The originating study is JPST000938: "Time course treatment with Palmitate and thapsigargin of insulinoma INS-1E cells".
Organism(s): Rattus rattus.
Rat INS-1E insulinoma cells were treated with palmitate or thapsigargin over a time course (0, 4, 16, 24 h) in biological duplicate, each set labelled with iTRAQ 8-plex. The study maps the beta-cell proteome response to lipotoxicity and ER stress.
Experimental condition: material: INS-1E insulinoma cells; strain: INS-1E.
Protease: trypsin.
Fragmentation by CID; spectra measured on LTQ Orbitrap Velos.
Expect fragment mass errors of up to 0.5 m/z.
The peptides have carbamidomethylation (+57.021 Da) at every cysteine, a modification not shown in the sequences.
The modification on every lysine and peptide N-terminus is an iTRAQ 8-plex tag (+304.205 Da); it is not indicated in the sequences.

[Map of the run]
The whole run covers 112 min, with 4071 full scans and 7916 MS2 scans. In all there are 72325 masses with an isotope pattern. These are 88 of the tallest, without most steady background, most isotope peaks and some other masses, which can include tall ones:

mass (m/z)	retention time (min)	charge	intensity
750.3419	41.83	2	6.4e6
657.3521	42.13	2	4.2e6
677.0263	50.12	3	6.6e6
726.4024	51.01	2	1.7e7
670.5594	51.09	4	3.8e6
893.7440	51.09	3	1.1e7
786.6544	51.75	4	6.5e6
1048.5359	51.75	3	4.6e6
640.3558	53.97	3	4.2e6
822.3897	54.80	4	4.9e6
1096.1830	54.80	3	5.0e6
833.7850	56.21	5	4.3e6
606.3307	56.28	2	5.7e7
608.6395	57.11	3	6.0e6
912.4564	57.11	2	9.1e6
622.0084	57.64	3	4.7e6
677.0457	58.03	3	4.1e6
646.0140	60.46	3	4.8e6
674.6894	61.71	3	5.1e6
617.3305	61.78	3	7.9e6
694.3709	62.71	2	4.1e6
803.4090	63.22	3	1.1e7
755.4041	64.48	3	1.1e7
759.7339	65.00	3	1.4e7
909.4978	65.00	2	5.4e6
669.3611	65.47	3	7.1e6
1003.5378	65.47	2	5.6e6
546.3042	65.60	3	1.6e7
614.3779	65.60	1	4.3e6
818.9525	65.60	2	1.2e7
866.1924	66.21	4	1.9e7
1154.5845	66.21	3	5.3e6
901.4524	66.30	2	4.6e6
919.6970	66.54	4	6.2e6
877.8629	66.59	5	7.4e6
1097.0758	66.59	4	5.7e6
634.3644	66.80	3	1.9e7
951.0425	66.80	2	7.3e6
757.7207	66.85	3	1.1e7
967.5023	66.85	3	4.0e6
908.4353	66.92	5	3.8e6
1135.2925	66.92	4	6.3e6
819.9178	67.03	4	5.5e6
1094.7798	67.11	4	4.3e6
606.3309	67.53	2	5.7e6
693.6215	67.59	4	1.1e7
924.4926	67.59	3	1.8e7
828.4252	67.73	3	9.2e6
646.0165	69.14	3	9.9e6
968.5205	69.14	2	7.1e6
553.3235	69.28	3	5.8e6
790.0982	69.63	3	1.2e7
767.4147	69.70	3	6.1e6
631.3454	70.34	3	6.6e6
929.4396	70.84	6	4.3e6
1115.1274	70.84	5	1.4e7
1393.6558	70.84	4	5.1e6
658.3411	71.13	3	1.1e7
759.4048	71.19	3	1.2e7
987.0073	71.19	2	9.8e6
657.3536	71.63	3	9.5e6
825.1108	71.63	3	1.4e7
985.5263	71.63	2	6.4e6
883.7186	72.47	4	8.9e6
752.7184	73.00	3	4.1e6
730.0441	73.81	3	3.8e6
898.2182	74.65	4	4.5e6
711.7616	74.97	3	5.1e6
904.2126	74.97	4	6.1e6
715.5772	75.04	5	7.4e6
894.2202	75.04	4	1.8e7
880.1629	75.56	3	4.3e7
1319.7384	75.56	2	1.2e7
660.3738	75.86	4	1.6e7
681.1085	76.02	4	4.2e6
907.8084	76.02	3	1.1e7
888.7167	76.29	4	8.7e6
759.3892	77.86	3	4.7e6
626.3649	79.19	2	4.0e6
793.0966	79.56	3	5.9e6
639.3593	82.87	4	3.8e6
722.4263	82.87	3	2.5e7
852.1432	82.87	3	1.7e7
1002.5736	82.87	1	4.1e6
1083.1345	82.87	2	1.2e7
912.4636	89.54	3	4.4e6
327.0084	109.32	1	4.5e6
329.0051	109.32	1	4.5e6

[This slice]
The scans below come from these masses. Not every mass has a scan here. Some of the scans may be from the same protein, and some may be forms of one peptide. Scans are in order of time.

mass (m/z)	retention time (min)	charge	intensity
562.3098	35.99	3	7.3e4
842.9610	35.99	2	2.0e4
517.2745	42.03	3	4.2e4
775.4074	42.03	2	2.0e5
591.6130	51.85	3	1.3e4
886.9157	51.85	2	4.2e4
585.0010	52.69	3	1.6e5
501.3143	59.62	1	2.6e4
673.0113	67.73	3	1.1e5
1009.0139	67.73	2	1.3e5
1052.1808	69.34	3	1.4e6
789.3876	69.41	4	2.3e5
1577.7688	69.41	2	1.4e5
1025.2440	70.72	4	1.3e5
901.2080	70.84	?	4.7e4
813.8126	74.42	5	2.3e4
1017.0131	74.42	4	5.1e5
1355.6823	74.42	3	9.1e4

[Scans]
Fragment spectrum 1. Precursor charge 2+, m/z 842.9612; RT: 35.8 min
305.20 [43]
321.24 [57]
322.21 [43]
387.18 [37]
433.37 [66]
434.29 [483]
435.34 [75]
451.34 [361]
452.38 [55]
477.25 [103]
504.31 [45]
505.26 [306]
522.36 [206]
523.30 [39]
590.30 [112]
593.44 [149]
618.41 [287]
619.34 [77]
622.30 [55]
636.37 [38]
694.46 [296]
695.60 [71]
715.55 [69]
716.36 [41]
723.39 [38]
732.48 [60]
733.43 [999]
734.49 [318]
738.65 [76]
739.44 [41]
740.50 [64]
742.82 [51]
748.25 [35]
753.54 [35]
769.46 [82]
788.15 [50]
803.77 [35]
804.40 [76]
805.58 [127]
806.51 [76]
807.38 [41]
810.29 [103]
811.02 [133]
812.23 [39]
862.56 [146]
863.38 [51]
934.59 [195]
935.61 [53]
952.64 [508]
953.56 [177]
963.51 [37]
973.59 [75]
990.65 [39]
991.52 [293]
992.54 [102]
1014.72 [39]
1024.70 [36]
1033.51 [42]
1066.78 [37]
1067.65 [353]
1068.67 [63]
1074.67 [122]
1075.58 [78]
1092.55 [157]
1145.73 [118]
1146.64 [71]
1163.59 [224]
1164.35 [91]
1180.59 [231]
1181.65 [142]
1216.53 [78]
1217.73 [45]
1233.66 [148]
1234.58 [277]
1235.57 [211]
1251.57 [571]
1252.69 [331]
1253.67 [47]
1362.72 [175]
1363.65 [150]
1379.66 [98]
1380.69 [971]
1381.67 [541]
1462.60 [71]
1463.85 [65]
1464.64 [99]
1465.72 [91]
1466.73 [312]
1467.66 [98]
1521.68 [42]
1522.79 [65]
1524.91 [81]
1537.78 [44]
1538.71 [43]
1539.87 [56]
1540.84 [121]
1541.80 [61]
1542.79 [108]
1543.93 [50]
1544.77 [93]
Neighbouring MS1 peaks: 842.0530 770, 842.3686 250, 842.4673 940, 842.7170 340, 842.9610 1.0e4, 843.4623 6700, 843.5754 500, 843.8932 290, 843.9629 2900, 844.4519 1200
Explained peaks: 451.34 -> y1 +K, 522.36 -> y2 +A, 593.44 -> y3 +A, 694.46 -> y4 +T, 952.64 -> y6 +EE, 1067.65 -> y7 +D, 1180.59 -> y8 +L, 1251.57 -> y9 +A, 434.29 -> b1 +E, 505.26 -> b2 +A, 618.41 -> b3 +L, 733.43 -> b4 +D, 862.56 -> b5 +E, 991.52 -> b6 +E, 1092.55 -> b7 +T, 1163.59 -> b8 +A, 1234.58 -> b9 +A, 433.37 -> y1-H2O, 504.31 -> y2-H2O, 805.58 -> y5-H2O, 934.59 -> y6-H2O, 1233.66 -> y9-H2O, 715.55 -> b4-H2O, 973.59 -> b6-H2O, 1216.53 -> b9-H2O, 963.51 -> a6, 477.25 -> a2 or y6^2+, 435.34 -> b1 M+1, 452.38 -> y1 M+1, 523.30 -> y2 M+1, 619.34 -> b3 M+1, 695.60 -> y4 M+1, 734.49 -> b4 M+1, 863.38 -> b5 M+1, 953.56 -> y6 M+1, 992.54 -> b6 M+1, 1068.67 -> y7 M+1, 1181.65 -> y8 M+1, 1217.73 -> b9-H2O M+1, 1235.57 -> b9 M+1, 1252.69 -> y9 M+1
Likeliest peptide: EALDEETAAK
Confidence in the match: 0.99
From: Rab GTPase-binding effector protein 2 (Rabep2, Q62835, Rattus norvegicus)

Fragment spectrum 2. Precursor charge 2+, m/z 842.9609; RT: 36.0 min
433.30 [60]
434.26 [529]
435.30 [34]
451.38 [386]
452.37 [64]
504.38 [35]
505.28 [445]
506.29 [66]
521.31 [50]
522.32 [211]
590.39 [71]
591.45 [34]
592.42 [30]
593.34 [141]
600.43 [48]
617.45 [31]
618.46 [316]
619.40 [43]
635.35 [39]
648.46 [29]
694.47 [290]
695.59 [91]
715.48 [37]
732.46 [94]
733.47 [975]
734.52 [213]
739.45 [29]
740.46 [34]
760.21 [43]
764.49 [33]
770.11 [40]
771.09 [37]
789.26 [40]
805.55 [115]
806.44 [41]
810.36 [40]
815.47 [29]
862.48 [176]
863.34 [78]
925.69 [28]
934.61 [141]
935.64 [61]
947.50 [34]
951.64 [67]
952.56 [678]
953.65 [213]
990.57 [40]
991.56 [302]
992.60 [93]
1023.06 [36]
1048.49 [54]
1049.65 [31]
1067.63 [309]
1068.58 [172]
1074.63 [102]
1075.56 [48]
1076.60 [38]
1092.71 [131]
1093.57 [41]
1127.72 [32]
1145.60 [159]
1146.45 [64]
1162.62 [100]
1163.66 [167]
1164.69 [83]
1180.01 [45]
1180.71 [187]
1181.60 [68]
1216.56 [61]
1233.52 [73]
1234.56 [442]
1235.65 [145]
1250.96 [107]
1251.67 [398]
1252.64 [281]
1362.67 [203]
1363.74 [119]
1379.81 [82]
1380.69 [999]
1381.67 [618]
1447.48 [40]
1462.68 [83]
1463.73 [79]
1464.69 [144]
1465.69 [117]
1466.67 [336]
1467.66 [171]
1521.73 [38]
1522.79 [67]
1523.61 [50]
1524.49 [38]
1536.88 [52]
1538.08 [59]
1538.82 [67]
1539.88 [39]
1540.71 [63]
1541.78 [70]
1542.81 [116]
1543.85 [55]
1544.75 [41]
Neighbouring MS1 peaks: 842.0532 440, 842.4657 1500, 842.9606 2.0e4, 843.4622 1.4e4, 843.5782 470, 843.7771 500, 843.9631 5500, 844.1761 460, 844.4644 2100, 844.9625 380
The same precursor as scan 1 and at about the same time. Shared peaks include that scan's y1, y2, y3, y4, y6, y7, y8 and y9.
Explained peaks: 451.38 -> y1 +K, 522.32 -> y2 +A, 593.34 -> y3 +A, 694.47 -> y4 +T, 952.56 -> y6 +EE, 1067.63 -> y7 +D, 1180.71 -> y8 +L, 1251.67 -> y9 +A, 434.26 -> b1 +E, 505.28 -> b2 +A, 618.46 -> b3 +L, 733.47 -> b4 +D, 862.48 -> b5 +E, 991.56 -> b6 +E, 1092.71 -> b7 +T, 1163.66 -> b8 +A, 1234.56 -> b9 +A, 433.30 -> y1-H2O, 504.38 -> y2-H2O, 805.55 -> y5-H2O, 934.61 -> y6-H2O, 1162.62 -> y8-H2O, 600.43 -> b3-H2O, 715.48 -> b4-H2O, 1074.63 -> b7-H2O, 1145.60 -> b8-H2O, 1216.56 -> b9-H2O, 590.39 -> a3, 435.30 -> b1 M+1, 452.37 -> y1 M+1, 506.29 -> b2 M+1, 619.40 -> b3 M+1, 695.59 -> y4 M+1, 734.52 -> b4 M+1, 863.34 -> b5 M+1, 953.65 -> y6 M+1, 992.60 -> b6 M+1, 1068.58 -> y7 M+1, 1075.56 -> b7-H2O M+1, 1093.57 -> b7 M+1, 1146.45 -> b8-H2O M+1, 1164.69 -> b8 M+1, 1181.60 -> y8 M+1, 1235.65 -> b9 M+1, 1252.64 -> y9 M+1
Likeliest peptide: EALDEETAAK
Confidence in the match: 0.99
From: Rab GTPase-binding effector protein 2 (Rabep2, Q62835, Rattus norvegicus)

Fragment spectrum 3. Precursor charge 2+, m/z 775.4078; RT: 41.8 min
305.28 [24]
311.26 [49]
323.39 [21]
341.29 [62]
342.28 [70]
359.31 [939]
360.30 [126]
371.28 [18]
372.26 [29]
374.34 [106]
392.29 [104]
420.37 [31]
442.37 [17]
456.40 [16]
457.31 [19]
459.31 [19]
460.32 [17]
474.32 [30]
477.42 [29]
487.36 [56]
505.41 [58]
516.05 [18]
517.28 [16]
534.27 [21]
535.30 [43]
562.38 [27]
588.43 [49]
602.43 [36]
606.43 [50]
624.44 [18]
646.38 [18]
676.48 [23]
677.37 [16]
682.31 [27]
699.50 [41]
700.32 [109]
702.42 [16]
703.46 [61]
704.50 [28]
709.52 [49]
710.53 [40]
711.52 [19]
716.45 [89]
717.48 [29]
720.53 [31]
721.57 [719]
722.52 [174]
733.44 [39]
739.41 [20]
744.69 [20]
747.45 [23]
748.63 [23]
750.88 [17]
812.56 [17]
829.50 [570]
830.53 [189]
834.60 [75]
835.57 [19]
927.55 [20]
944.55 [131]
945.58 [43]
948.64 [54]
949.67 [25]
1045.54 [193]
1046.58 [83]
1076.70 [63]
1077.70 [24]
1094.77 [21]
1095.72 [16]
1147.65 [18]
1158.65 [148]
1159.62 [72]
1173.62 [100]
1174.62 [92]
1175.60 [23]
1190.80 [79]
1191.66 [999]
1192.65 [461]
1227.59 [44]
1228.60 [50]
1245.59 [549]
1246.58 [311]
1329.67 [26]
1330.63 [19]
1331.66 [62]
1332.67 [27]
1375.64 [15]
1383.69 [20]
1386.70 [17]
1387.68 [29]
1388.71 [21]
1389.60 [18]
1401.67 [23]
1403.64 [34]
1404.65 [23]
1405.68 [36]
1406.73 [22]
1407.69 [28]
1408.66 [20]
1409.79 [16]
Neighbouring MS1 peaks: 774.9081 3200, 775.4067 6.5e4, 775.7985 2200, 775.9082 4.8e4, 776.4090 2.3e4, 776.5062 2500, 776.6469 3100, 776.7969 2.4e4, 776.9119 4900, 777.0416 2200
Explained peaks: 359.31 -> y3 +PSR, 474.32 -> y4 +D, 602.43 -> y5 +Q, 716.45 -> y6 +N, 829.50 -> y7 +L, 944.55 -> y8 +D, 1045.54 -> y9 +T, 1158.65 -> y10 +L, 392.29 -> b1 +S, 505.41 -> b2 +L, 606.43 -> b3 +T, 721.57 -> b4 +D, 834.60 -> b5 +L, 948.64 -> b6 +N, 1076.70 -> b7 +Q, 1191.66 -> b8 +D, 341.29 -> y3-H2O, 342.28 -> y3-NH3, 487.36 -> b2-H2O, 588.43 -> b3-H2O, 703.46 -> b4-H2O, 1173.62 -> b8-H2O, 477.42 -> a2, 360.30 -> y3 M+1, 717.48 -> y6 M+1, 722.52 -> b4 M+1, 830.53 -> y7 M+1, 835.57 -> b5 M+1, 945.58 -> y8 M+1, 949.67 -> b6 M+1, 1046.58 -> y9 M+1, 1077.70 -> b7 M+1, 1159.62 -> y10 M+1, 1174.62 -> b8-H2O M+1, 1192.65 -> b8 M+1
Likeliest peptide: SLTDLNQDPSR
Confidence in the match: 0.99
From: Phospholipid phosphatase-related protein type 4 (Plppr4, Q7TMB7, Rattus norvegicus)

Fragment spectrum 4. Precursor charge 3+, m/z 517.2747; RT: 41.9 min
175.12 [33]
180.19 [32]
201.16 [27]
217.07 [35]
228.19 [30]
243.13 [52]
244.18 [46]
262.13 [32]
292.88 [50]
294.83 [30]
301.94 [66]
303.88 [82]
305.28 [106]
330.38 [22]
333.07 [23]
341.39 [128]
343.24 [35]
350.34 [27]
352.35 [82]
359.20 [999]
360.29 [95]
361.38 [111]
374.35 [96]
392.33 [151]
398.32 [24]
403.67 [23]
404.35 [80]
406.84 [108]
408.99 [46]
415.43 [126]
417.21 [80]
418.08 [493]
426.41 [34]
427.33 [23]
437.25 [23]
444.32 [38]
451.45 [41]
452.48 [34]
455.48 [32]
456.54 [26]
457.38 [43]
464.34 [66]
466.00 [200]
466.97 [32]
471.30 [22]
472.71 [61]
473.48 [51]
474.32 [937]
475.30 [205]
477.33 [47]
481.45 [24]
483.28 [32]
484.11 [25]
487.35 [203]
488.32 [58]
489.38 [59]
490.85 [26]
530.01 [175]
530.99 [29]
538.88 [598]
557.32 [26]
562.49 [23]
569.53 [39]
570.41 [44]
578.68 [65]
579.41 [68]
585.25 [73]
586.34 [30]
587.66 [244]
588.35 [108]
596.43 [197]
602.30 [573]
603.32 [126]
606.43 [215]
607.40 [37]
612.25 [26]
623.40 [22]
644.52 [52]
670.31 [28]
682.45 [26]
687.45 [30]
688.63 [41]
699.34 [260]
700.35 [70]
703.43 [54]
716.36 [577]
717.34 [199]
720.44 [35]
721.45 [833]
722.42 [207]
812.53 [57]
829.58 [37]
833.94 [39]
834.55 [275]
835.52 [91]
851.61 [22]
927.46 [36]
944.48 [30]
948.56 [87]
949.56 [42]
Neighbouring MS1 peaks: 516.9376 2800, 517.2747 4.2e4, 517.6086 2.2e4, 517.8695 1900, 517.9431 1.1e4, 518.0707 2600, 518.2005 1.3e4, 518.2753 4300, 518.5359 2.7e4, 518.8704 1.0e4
The same neutral mass as scan 3, at another charge and at about the same time. Shared peaks include that scan's b4, b5, b6, y3, y4, y5, y6 and y8.
Explained peaks: 175.12 -> y1 +R, 262.13 -> y2 +S, 359.20 -> y3 +P, 474.32 -> y4 +D, 602.30 -> y5 +Q, 716.36 -> y6 +N, 415.43 -> y7^2+ +L, 944.48 -> y8 +D, 392.33 -> b1 +S, 606.43 -> b3 +LT, 303.88 -> b3^2+, 721.45 -> b4 +D, 361.38 -> b4^2+, 834.55 -> b5 +L, 418.08 -> b5^2+, 948.56 -> b6 +N, 538.88 -> b7^2+ +Q, 596.43 -> b8^2+ +D, 699.34 -> y6-NH3, 487.35 -> b2-H2O, 703.43 -> b4-H2O, 466.00 -> b6-H2O^2+, 530.01 -> b7-H2O^2+, 477.33 -> a2, 360.29 -> y3 M+1, 475.30 -> y4 M+1, 488.32 -> b2-H2O M+1, 603.32 -> y5 M+1, 607.40 -> b3 M+1, 700.35 -> y6-NH3 M+1, 717.34 -> y6 M+1, 722.42 -> b4 M+1, 835.52 -> b5 M+1, 949.56 -> b6 M+1
Likeliest peptide: SLTDLNQDPSR
Confidence in the match: 0.99
From: Phospholipid phosphatase-related protein type 4 (Plppr4, Q7TMB7, Rattus norvegicus)

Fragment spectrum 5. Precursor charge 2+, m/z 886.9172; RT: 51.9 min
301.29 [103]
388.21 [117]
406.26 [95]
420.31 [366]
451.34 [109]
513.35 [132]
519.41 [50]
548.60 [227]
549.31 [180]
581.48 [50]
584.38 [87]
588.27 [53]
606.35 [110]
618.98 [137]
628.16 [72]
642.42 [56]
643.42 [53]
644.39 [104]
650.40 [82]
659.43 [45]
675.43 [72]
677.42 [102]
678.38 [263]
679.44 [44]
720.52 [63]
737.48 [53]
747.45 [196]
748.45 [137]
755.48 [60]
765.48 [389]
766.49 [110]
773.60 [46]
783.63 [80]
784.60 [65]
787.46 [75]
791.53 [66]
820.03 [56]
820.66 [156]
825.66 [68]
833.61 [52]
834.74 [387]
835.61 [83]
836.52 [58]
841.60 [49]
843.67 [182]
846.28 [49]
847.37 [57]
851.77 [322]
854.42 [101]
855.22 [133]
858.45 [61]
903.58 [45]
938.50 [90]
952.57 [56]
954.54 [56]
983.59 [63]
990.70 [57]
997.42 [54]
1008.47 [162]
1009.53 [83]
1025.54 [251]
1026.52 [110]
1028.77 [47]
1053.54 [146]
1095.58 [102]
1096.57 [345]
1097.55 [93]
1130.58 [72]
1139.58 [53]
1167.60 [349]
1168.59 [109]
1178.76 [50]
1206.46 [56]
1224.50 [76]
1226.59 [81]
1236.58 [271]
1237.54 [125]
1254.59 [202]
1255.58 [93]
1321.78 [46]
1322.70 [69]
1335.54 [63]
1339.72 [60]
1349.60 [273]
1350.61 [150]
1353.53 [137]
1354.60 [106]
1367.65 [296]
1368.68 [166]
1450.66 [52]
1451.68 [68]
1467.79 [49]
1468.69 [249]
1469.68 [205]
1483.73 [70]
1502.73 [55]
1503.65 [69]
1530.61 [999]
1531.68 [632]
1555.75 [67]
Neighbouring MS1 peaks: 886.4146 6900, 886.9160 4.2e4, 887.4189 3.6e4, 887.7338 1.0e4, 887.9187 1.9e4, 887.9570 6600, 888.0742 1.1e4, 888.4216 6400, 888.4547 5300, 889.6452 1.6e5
Explained peaks: 406.26 -> y3 +YHS, 519.41 -> y4 +L, 606.35 -> y5 +S, 677.42 -> y6 +A, 748.45 -> y7 +A, 1008.47 -> y9 +PY, 1095.58 -> y10 +S, 548.60 -> y10^2+, 1353.53 -> y12 +EE, 420.31 -> b1 +D, 549.31 -> b2 +E, 678.38 -> b3 +E, 765.48 -> b4 +S, 1025.54 -> b6 +PY, 1096.57 -> b7 +A, 1167.60 -> b8 +A, 1254.59 -> b9 +S, 1367.65 -> b10 +L, 1530.61 -> b11 +Y, 834.74 -> b12^2+ +H, 388.21 -> y3-H2O, 588.27 -> y5-H2O, 659.43 -> y6-H2O, 1335.54 -> y12-H2O, 747.45 -> b4-H2O, 1236.58 -> b9-H2O, 650.40 -> a3, 737.48 -> a4, 1139.58 -> a8, 1226.59 -> a9, 1339.72 -> a10, 1502.73 -> a11, 679.44 -> b3 M+1, 766.49 -> b4 M+1, 1009.53 -> y9 M+1, 1026.52 -> b6 M+1, 1097.55 -> b7 M+1, 1168.59 -> b8 M+1, 1237.54 -> b9-H2O M+1, 1255.58 -> b9 M+1, 1354.60 -> y12 M+1, 1368.68 -> b10 M+1, 1531.68 -> b11 M+1
Likeliest peptide: DEESPYAASLYHS
Confidence in the match: 0.99
From: LysM and putative peptidoglycan-binding domain-containing protein 2 (Lysmd2, A0A8J8XSR6, Rattus norvegicus)

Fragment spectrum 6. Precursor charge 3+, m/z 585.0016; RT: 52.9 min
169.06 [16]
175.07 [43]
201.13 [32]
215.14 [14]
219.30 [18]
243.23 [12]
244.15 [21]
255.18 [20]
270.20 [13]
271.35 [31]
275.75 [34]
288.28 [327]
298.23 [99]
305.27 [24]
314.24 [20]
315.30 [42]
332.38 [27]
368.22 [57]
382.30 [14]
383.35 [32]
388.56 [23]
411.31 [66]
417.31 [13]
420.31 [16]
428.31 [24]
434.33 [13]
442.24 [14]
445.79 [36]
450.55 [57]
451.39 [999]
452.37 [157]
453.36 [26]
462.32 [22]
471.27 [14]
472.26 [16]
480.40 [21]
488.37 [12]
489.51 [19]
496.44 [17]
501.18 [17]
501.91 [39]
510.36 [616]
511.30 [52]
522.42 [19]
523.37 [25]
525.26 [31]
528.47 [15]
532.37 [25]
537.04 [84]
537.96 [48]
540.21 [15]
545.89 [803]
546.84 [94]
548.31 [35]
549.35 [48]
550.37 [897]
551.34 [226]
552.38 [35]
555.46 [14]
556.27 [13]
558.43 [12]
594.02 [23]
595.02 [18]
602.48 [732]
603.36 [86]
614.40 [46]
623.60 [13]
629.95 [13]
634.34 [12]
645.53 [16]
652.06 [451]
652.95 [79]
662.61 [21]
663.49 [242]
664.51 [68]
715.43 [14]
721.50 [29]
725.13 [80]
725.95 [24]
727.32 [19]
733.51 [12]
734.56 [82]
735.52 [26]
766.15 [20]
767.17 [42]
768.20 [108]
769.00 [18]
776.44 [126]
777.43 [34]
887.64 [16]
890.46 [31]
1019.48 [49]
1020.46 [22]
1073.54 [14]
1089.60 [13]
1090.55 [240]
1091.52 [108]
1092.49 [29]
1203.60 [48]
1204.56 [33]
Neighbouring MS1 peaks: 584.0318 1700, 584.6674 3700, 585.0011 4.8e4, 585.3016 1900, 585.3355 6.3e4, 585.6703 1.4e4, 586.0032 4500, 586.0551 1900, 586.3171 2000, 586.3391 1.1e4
Explained peaks: 451.39 -> y1 +K, 550.37 -> y2 +V, 275.75 -> y2^2+, 663.49 -> y3 +L, 734.56 -> y4 +A, 548.31 -> b2 +DQ, 776.44 -> b4 +DL, 890.46 -> b5 +N, 445.79 -> b5^2+, 1019.48 -> b6 +E, 510.36 -> b6^2+, 1090.55 -> b7 +A, 1203.60 -> b8 +L, 602.48 -> b8^2+, 652.06 -> b9^2+ +V, 532.37 -> y2-H2O, 537.04 -> b7-H2O^2+ or y7-H2O^2+, 545.89 -> y7^2+ or b7^2+, 452.37 -> y1 M+1, 551.34 -> y2 M+1, 664.51 -> y3 M+1, 735.52 -> y4 M+1, 777.43 -> b4 M+1, 1020.46 -> b6 M+1, 1091.52 -> b7 M+1, 1204.56 -> b8 M+1
Likeliest peptide: DQDLNEALVK
Confidence in the match: 0.99
From: Myosin phosphatase Rho interacting protein (Mprip, A0A0G2JUR5, Rattus norvegicus)

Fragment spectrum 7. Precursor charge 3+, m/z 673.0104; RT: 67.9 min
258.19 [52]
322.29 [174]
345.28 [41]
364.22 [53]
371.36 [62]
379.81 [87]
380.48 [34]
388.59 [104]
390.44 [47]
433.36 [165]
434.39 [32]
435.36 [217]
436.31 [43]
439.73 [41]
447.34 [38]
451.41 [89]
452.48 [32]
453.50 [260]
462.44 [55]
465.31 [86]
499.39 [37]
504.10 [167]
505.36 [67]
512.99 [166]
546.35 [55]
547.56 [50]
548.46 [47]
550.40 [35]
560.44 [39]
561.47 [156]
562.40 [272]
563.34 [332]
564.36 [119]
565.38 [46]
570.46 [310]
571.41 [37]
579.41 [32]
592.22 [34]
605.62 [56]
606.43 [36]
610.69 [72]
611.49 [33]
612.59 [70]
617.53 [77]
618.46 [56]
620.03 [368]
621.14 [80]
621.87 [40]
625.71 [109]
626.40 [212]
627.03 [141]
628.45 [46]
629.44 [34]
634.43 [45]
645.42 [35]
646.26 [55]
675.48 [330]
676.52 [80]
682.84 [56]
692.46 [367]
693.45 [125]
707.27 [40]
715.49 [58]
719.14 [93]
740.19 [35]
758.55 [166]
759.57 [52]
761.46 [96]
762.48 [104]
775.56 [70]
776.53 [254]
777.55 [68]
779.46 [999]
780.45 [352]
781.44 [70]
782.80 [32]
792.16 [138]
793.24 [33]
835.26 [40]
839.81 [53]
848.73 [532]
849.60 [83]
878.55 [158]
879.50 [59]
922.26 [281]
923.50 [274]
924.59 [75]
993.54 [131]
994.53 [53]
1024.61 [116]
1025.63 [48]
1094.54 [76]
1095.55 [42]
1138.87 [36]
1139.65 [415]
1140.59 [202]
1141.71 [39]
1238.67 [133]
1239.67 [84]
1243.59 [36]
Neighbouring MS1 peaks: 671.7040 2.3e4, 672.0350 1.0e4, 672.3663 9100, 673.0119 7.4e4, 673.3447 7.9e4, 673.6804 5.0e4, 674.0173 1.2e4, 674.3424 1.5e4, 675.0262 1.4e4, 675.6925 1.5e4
Explained peaks: 322.29 -> y2 +M(ox)R, 435.36 -> y3 +L, 563.34 -> y4 +Q, 692.46 -> y5 +E, 779.46 -> y6 +S, 878.55 -> y7 +V, 993.54 -> y8 +D, 1094.54 -> y9 +T, 433.36 -> b1 +Q, 562.40 -> b2 +E, 675.48 -> b3 +I, 776.53 -> b4 +T, 1024.61 -> b6 +FT, 512.99 -> b6^2+, 1139.65 -> b7 +D, 570.46 -> b7^2+, 1238.67 -> b8 +V, 620.03 -> b8^2+, 792.16 -> b11^2+ +SEQ, 848.73 -> b12^2+ +L, 922.26 -> b13^2+ +M(ox), 546.35 -> y4-NH3, 761.46 -> y6-H2O, 762.48 -> y6-NH3, 758.55 -> b4-H2O, 561.47 -> b7-H2O^2+, 719.14 -> b10-H2O^2+, 434.39 -> b1 M+1, 436.31 -> y3 M+1, 564.36 -> y4 M+1, 676.52 -> b3 M+1, 693.45 -> y5 M+1, 777.55 -> b4 M+1, 780.45 -> y6 M+1, 879.50 -> y7 M+1, 994.53 -> y8 M+1, 1025.63 -> b6 M+1, 1095.55 -> y9 M+1, 1140.59 -> b7 M+1, 1239.67 -> b8 M+1
Likeliest peptide: QEITFTDVSEQLM(ox)R
Confidence in the match: 0.99
From: Zinc finger protein 148 (Znf148, Q62806, Rattus norvegicus)

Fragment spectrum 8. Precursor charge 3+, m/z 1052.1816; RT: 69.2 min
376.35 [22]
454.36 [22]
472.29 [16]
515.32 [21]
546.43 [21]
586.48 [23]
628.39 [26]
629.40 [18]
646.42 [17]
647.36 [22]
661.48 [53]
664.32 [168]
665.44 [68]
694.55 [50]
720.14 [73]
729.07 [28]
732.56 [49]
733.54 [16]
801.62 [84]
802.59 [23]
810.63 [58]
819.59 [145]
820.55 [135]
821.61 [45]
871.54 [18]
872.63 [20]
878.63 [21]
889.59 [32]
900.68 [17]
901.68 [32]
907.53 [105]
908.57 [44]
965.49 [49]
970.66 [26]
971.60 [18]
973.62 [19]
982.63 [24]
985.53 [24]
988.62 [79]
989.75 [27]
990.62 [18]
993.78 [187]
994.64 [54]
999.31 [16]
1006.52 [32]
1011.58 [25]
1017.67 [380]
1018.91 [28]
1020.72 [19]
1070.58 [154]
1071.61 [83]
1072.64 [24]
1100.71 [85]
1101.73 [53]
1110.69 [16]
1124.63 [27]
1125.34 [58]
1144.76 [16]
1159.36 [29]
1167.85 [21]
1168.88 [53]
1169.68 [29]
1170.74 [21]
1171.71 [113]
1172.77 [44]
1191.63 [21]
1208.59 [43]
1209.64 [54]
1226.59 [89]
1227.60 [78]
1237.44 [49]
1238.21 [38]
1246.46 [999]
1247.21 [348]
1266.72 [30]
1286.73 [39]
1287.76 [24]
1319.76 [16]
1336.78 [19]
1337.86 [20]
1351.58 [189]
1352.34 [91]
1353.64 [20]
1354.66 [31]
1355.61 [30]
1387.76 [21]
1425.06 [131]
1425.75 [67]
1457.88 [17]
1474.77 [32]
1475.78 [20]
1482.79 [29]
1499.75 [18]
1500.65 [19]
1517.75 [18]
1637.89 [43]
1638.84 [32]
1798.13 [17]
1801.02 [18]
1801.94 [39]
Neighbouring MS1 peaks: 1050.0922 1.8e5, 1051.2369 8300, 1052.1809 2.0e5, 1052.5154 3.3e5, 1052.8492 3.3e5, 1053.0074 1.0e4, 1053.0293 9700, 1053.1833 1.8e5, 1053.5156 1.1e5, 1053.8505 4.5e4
Explained peaks: 664.32 -> y6, 907.53 -> y8 +SR, 1070.58 -> y9 +Y, 1226.59 -> y11 +GV, 1354.66 -> y12 +Q, 1517.75 -> y13 +Y, 1247.21 -> y23^2+, 376.35 -> b1 +A, 546.43 -> b3 +GL, 661.48 -> b4 +D, 732.56 -> b5 +A, 1100.71 -> b9, 1171.71 -> b10 +A, 1286.73 -> b11 +D, 1387.76 -> b12 +T, 1474.77 -> b13 +S, 1637.89 -> b14 +Y, 1801.02 -> b15 +Y, 993.78 -> b17^2+ +QG, 1124.63 -> b19^2+ +VY, 1246.46 -> b21^2+ +SR, 1351.58 -> b23^2+ +PI, 1425.06 -> b24^2+ +M(ox), 647.36 -> y6-NH3, 889.59 -> y8-H2O, 1208.59 -> y11-H2O, 1209.64 -> y11-NH3, 801.62 -> b6-H2O, 819.59 -> b6 or b14^2+, 665.44 -> y6 M+1, 733.54 -> b5 M+1, 802.59 -> b6-H2O M+1, 908.57 -> y8 M+1, 1071.61 -> y9 M+1, 1101.73 -> b9 M+1, 1172.77 -> b10 M+1, 1227.60 -> y11 M+1, 1287.76 -> b11 M+1, 1355.61 -> y12 M+1, 1475.78 -> b13 M+1, 1638.84 -> b14 M+1
Likeliest peptide: AGLDASPLAADTSYYQGVYSRPIM(ox)NSS
Confidence in the match: 0.99
From: Hepatocyte nuclear factor 3-beta (Foxa2, P32182, Rattus norvegicus)

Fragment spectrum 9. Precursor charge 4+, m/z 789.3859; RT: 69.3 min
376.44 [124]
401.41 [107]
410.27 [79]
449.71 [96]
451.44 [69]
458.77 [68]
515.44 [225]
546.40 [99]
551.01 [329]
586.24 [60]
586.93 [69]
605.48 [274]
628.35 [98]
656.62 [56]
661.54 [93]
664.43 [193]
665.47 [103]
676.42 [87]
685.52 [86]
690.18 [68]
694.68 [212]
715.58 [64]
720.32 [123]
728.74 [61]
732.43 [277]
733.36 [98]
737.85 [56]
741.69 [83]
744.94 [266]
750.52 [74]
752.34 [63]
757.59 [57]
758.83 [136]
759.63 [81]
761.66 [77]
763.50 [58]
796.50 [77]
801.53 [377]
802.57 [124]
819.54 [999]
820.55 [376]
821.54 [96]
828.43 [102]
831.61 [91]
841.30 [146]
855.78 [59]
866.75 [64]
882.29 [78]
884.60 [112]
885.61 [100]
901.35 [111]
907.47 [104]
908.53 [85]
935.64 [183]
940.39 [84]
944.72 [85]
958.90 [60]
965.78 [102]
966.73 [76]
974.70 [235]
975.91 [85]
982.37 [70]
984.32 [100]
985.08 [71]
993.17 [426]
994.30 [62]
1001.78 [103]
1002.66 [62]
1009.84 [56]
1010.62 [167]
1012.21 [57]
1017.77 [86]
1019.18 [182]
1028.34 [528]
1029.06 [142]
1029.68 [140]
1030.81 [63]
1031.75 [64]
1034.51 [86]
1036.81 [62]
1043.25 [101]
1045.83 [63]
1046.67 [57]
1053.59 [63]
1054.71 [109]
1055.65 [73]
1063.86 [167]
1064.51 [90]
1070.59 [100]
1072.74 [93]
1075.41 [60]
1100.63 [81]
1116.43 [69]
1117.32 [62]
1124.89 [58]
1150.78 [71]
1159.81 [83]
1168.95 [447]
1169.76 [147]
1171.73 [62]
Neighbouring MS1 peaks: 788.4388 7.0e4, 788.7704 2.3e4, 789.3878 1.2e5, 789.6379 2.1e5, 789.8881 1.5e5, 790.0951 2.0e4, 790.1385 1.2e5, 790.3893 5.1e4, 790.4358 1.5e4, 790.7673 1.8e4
The same neutral mass as scan 8, in a different charge state and at about the same time. Recurring here: that scan's b1, b3, b4, b10, y6, y8 and y9.
Explained peaks: 664.43 -> y6, 820.55 -> y7 +R, 907.47 -> y8 +S, 1070.59 -> y9 +Y, 841.30 -> y14^2+, 884.60 -> y15^2+ +S, 1028.34 -> y18^2+ +ADT, 1063.86 -> y19^2+ +A, 1168.95 -> y21^2+ +PL, 376.44 -> b1 +A, 546.40 -> b3 +GL, 661.54 -> b4 +D, 1029.68 -> b8, 551.01 -> b9^2+ +A, 1171.73 -> b10 +A, 901.35 -> b15^2+, 1043.25 -> b18^2+ +QGV, 1053.59 -> y9-NH3, 801.53 -> b6-H2O, 1072.74 -> a9, 819.54 -> b6 or b14^2+, 665.47 -> y6 M+1, 802.57 -> b6-H2O M+1, 821.54 -> y7 M+1, 1030.81 -> b8 M+1
Likeliest peptide: AGLDASPLAADTSYYQGVYSRPIM(ox)NSS
Confidence in the match: 0.99
From: Hepatocyte nuclear factor 3-beta (Foxa2, P32182, Rattus norvegicus)

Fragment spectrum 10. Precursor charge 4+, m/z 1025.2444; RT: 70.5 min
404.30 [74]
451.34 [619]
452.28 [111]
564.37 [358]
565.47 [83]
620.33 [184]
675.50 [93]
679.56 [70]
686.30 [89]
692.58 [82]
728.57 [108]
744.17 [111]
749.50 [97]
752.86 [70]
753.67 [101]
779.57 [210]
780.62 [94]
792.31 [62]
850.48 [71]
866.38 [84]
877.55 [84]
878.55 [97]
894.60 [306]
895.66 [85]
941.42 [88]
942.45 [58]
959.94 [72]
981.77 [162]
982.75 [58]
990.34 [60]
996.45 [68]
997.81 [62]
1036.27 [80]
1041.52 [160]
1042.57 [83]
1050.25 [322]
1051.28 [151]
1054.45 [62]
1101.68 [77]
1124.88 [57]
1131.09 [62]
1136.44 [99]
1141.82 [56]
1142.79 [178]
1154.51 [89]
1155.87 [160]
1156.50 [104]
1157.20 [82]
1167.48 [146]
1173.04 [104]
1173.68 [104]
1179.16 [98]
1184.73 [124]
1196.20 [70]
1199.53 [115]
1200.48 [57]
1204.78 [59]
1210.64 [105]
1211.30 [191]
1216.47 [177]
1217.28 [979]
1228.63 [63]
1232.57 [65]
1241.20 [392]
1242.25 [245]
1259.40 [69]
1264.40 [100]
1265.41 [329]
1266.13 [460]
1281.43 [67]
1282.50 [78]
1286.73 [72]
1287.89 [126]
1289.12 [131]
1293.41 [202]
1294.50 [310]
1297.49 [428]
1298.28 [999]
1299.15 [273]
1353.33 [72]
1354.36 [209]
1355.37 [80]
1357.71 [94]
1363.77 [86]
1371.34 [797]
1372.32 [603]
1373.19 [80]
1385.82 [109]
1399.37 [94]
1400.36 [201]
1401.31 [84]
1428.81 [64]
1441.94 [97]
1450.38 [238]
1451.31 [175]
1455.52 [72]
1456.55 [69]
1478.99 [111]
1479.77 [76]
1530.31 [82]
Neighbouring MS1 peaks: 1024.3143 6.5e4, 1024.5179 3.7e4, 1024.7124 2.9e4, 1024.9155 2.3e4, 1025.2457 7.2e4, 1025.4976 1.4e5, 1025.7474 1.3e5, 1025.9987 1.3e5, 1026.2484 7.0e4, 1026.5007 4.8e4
Explained peaks: 451.34 -> y1 +K, 564.37 -> y2 +I, 692.58 -> y3 +Q, 779.57 -> y4 +S, 894.60 -> y5 +D, 1041.52 -> y6 +M(ox), 1199.53 -> y8 +GT, 1357.71 -> y10 +GT, 679.56 -> y10^2+, 752.86 -> y11^2+ +F, 404.30 -> b1 +V, 620.33 -> b3 +TD, 749.50 -> b4 +E, 850.48 -> b5 +T, 1154.51 -> b8 +SGC, 1455.52 -> b11 +SLT, 1050.25 -> b16^2+, 1155.87 -> b18^2+ +PD, 1184.73 -> b19^2+ +G, 1241.20 -> b20^2+ +L, 1297.49 -> b21^2+ +I, 1371.34 -> b22^2+ +F, 1450.38 -> b24^2+ +GT, 1478.99 -> b25^2+ +G, 675.50 -> y3-NH3, 877.55 -> y5-NH3, 1136.44 -> b8-H2O, 1142.79 -> y18^2+ or y7, 452.28 -> y1 M+1, 565.47 -> y2 M+1, 780.62 -> y4 M+1, 895.66 -> y5 M+1, 1042.57 -> y6 M+1, 1200.48 -> y8 M+1, 1456.55 -> b11 M+1
Likeliest peptide: VTDETSGCSLTCAQFHPDGLIFGTGTM(ox)DSQIK
Confidence in the match: 0.99
From: Pre-mRNA-processing factor 19 (Prpf19, Q9JMJ4, Rattus norvegicus)

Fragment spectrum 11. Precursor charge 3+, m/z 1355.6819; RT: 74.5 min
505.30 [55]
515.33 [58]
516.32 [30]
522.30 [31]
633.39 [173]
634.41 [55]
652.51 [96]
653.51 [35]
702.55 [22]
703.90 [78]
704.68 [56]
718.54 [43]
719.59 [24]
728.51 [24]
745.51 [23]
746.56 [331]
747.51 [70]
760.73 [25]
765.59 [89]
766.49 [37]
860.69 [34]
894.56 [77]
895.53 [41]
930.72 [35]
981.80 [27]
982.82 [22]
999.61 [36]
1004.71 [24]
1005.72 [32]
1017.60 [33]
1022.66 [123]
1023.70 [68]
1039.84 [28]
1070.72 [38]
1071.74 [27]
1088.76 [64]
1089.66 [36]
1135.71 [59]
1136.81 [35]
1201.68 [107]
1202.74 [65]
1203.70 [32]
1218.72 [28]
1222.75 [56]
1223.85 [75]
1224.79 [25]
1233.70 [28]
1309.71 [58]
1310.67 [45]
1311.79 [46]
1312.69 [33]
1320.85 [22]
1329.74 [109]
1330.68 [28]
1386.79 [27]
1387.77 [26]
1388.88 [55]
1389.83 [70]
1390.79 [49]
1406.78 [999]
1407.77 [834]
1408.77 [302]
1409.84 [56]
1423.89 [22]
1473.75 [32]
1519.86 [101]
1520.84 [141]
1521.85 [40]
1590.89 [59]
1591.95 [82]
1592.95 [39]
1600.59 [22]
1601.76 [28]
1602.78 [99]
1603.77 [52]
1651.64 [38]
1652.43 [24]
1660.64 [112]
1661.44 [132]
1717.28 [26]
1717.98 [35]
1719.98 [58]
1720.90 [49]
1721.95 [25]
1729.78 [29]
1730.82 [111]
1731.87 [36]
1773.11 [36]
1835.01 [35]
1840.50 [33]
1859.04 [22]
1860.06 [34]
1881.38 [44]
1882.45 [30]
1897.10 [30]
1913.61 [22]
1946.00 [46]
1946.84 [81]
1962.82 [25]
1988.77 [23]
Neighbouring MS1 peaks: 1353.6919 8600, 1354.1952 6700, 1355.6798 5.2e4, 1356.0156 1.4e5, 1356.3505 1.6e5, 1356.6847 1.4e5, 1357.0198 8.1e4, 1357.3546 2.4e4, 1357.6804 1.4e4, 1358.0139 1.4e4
Explained peaks: 515.33 -> y4, 652.51 -> y5 +H, 765.59 -> y6 +L, 894.56 -> y7 +E, 1022.66 -> y8 +Q, 1135.71 -> y9 +I, 1222.75 -> y10 +S, 1309.71 -> y11 +S, 1406.78 -> y12 +P, 1519.86 -> y13 +L, 1590.89 -> y14 +A, 1719.98 -> y15 +E, 1835.01 -> y16 +D, 1660.64 -> y30^2+, 505.30 -> b2 +AE, 633.39 -> b3 +Q, 746.56 -> b4 +L, 1017.60 -> b7 +PSS, 1201.68 -> b9 +AL, 1329.74 -> b10 +Q, 1386.79 -> b11 +G, 1473.75 -> b12 +S, 1730.82 -> b14 +EQ, 1859.04 -> b15 +Q, 1388.88 -> y12-H2O, 999.61 -> b7-H2O, 1311.79 -> b10-H2O, 1602.78 -> b13 or y29-H2O^2+, 653.51 -> y5 M+1, 766.49 -> y6 M+1, 895.53 -> y7 M+1, 1023.70 -> y8 M+1, 1136.81 -> y9 M+1, 1202.74 -> b9 M+1, 1310.67 -> y11 M+1, 1330.68 -> b10 M+1, 1387.77 -> b11 M+1, 1407.77 -> y12 M+1, 1720.90 -> y15 M+1, 1731.87 -> b14 M+1
Likeliest peptide: AEQLPSSALQGSEQQEDQDEALPSSIQELHQLVR
Confidence in the match: 0.99
From: Rab GTPase-binding effector protein 2 (Rabep2, Q62835, Rattus norvegicus)

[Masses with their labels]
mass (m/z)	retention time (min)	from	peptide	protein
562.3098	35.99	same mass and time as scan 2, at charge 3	EALDEETAAK	Rabep2
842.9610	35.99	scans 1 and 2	EALDEETAAK	Rabep2
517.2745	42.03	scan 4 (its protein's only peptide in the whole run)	SLTDLNQDPSR	Plppr4 (rests on one peptide)
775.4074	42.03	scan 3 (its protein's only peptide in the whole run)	SLTDLNQDPSR	Plppr4 (rests on one peptide)
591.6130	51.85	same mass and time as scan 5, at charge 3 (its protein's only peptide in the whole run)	DEESPYAASLYHS	Lysmd2 (rests on one peptide)
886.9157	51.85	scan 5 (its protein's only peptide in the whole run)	DEESPYAASLYHS	Lysmd2 (rests on one peptide)
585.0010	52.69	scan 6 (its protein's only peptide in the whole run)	DQDLNEALVK	Mprip (rests on one peptide)
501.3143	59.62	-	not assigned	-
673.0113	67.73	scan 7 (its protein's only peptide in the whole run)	QEITFTDVSEQLM(ox)R	Znf148 (rests on one peptide)
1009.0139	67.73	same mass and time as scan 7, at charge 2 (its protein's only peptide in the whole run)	QEITFTDVSEQLM(ox)R	Znf148 (rests on one peptide)
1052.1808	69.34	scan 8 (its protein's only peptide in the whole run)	AGLDASPLAADTSYYQGVYSRPIM(ox)NSS	Foxa2 (rests on one peptide)
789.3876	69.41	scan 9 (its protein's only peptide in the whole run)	AGLDASPLAADTSYYQGVYSRPIM(ox)NSS	Foxa2 (rests on one peptide)
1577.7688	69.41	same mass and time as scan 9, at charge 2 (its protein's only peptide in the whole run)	AGLDASPLAADTSYYQGVYSRPIM(ox)NSS	Foxa2 (rests on one peptide)
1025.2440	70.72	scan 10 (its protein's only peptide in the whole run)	VTDETSGCSLTCAQFHPDGLIFGTGTM(ox)DSQIK	Prpf19 (rests on one peptide)
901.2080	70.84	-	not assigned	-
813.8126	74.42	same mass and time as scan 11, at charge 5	AEQLPSSALQGSEQQEDQDEALPSSIQELHQLVR	Rabep2
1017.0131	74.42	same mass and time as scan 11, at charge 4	AEQLPSSALQGSEQQEDQDEALPSSIQELHQLVR	Rabep2
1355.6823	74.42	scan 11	AEQLPSSALQGSEQQEDQDEALPSSIQELHQLVR	Rabep2

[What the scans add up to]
- Scans 1, 2 and 11: 2 peptides of Rab GTPase-binding effector protein 2 (Rabep2, Q62835, Rattus norvegicus). These scans cover residues 374-407 and 436-445 of its 554 residues.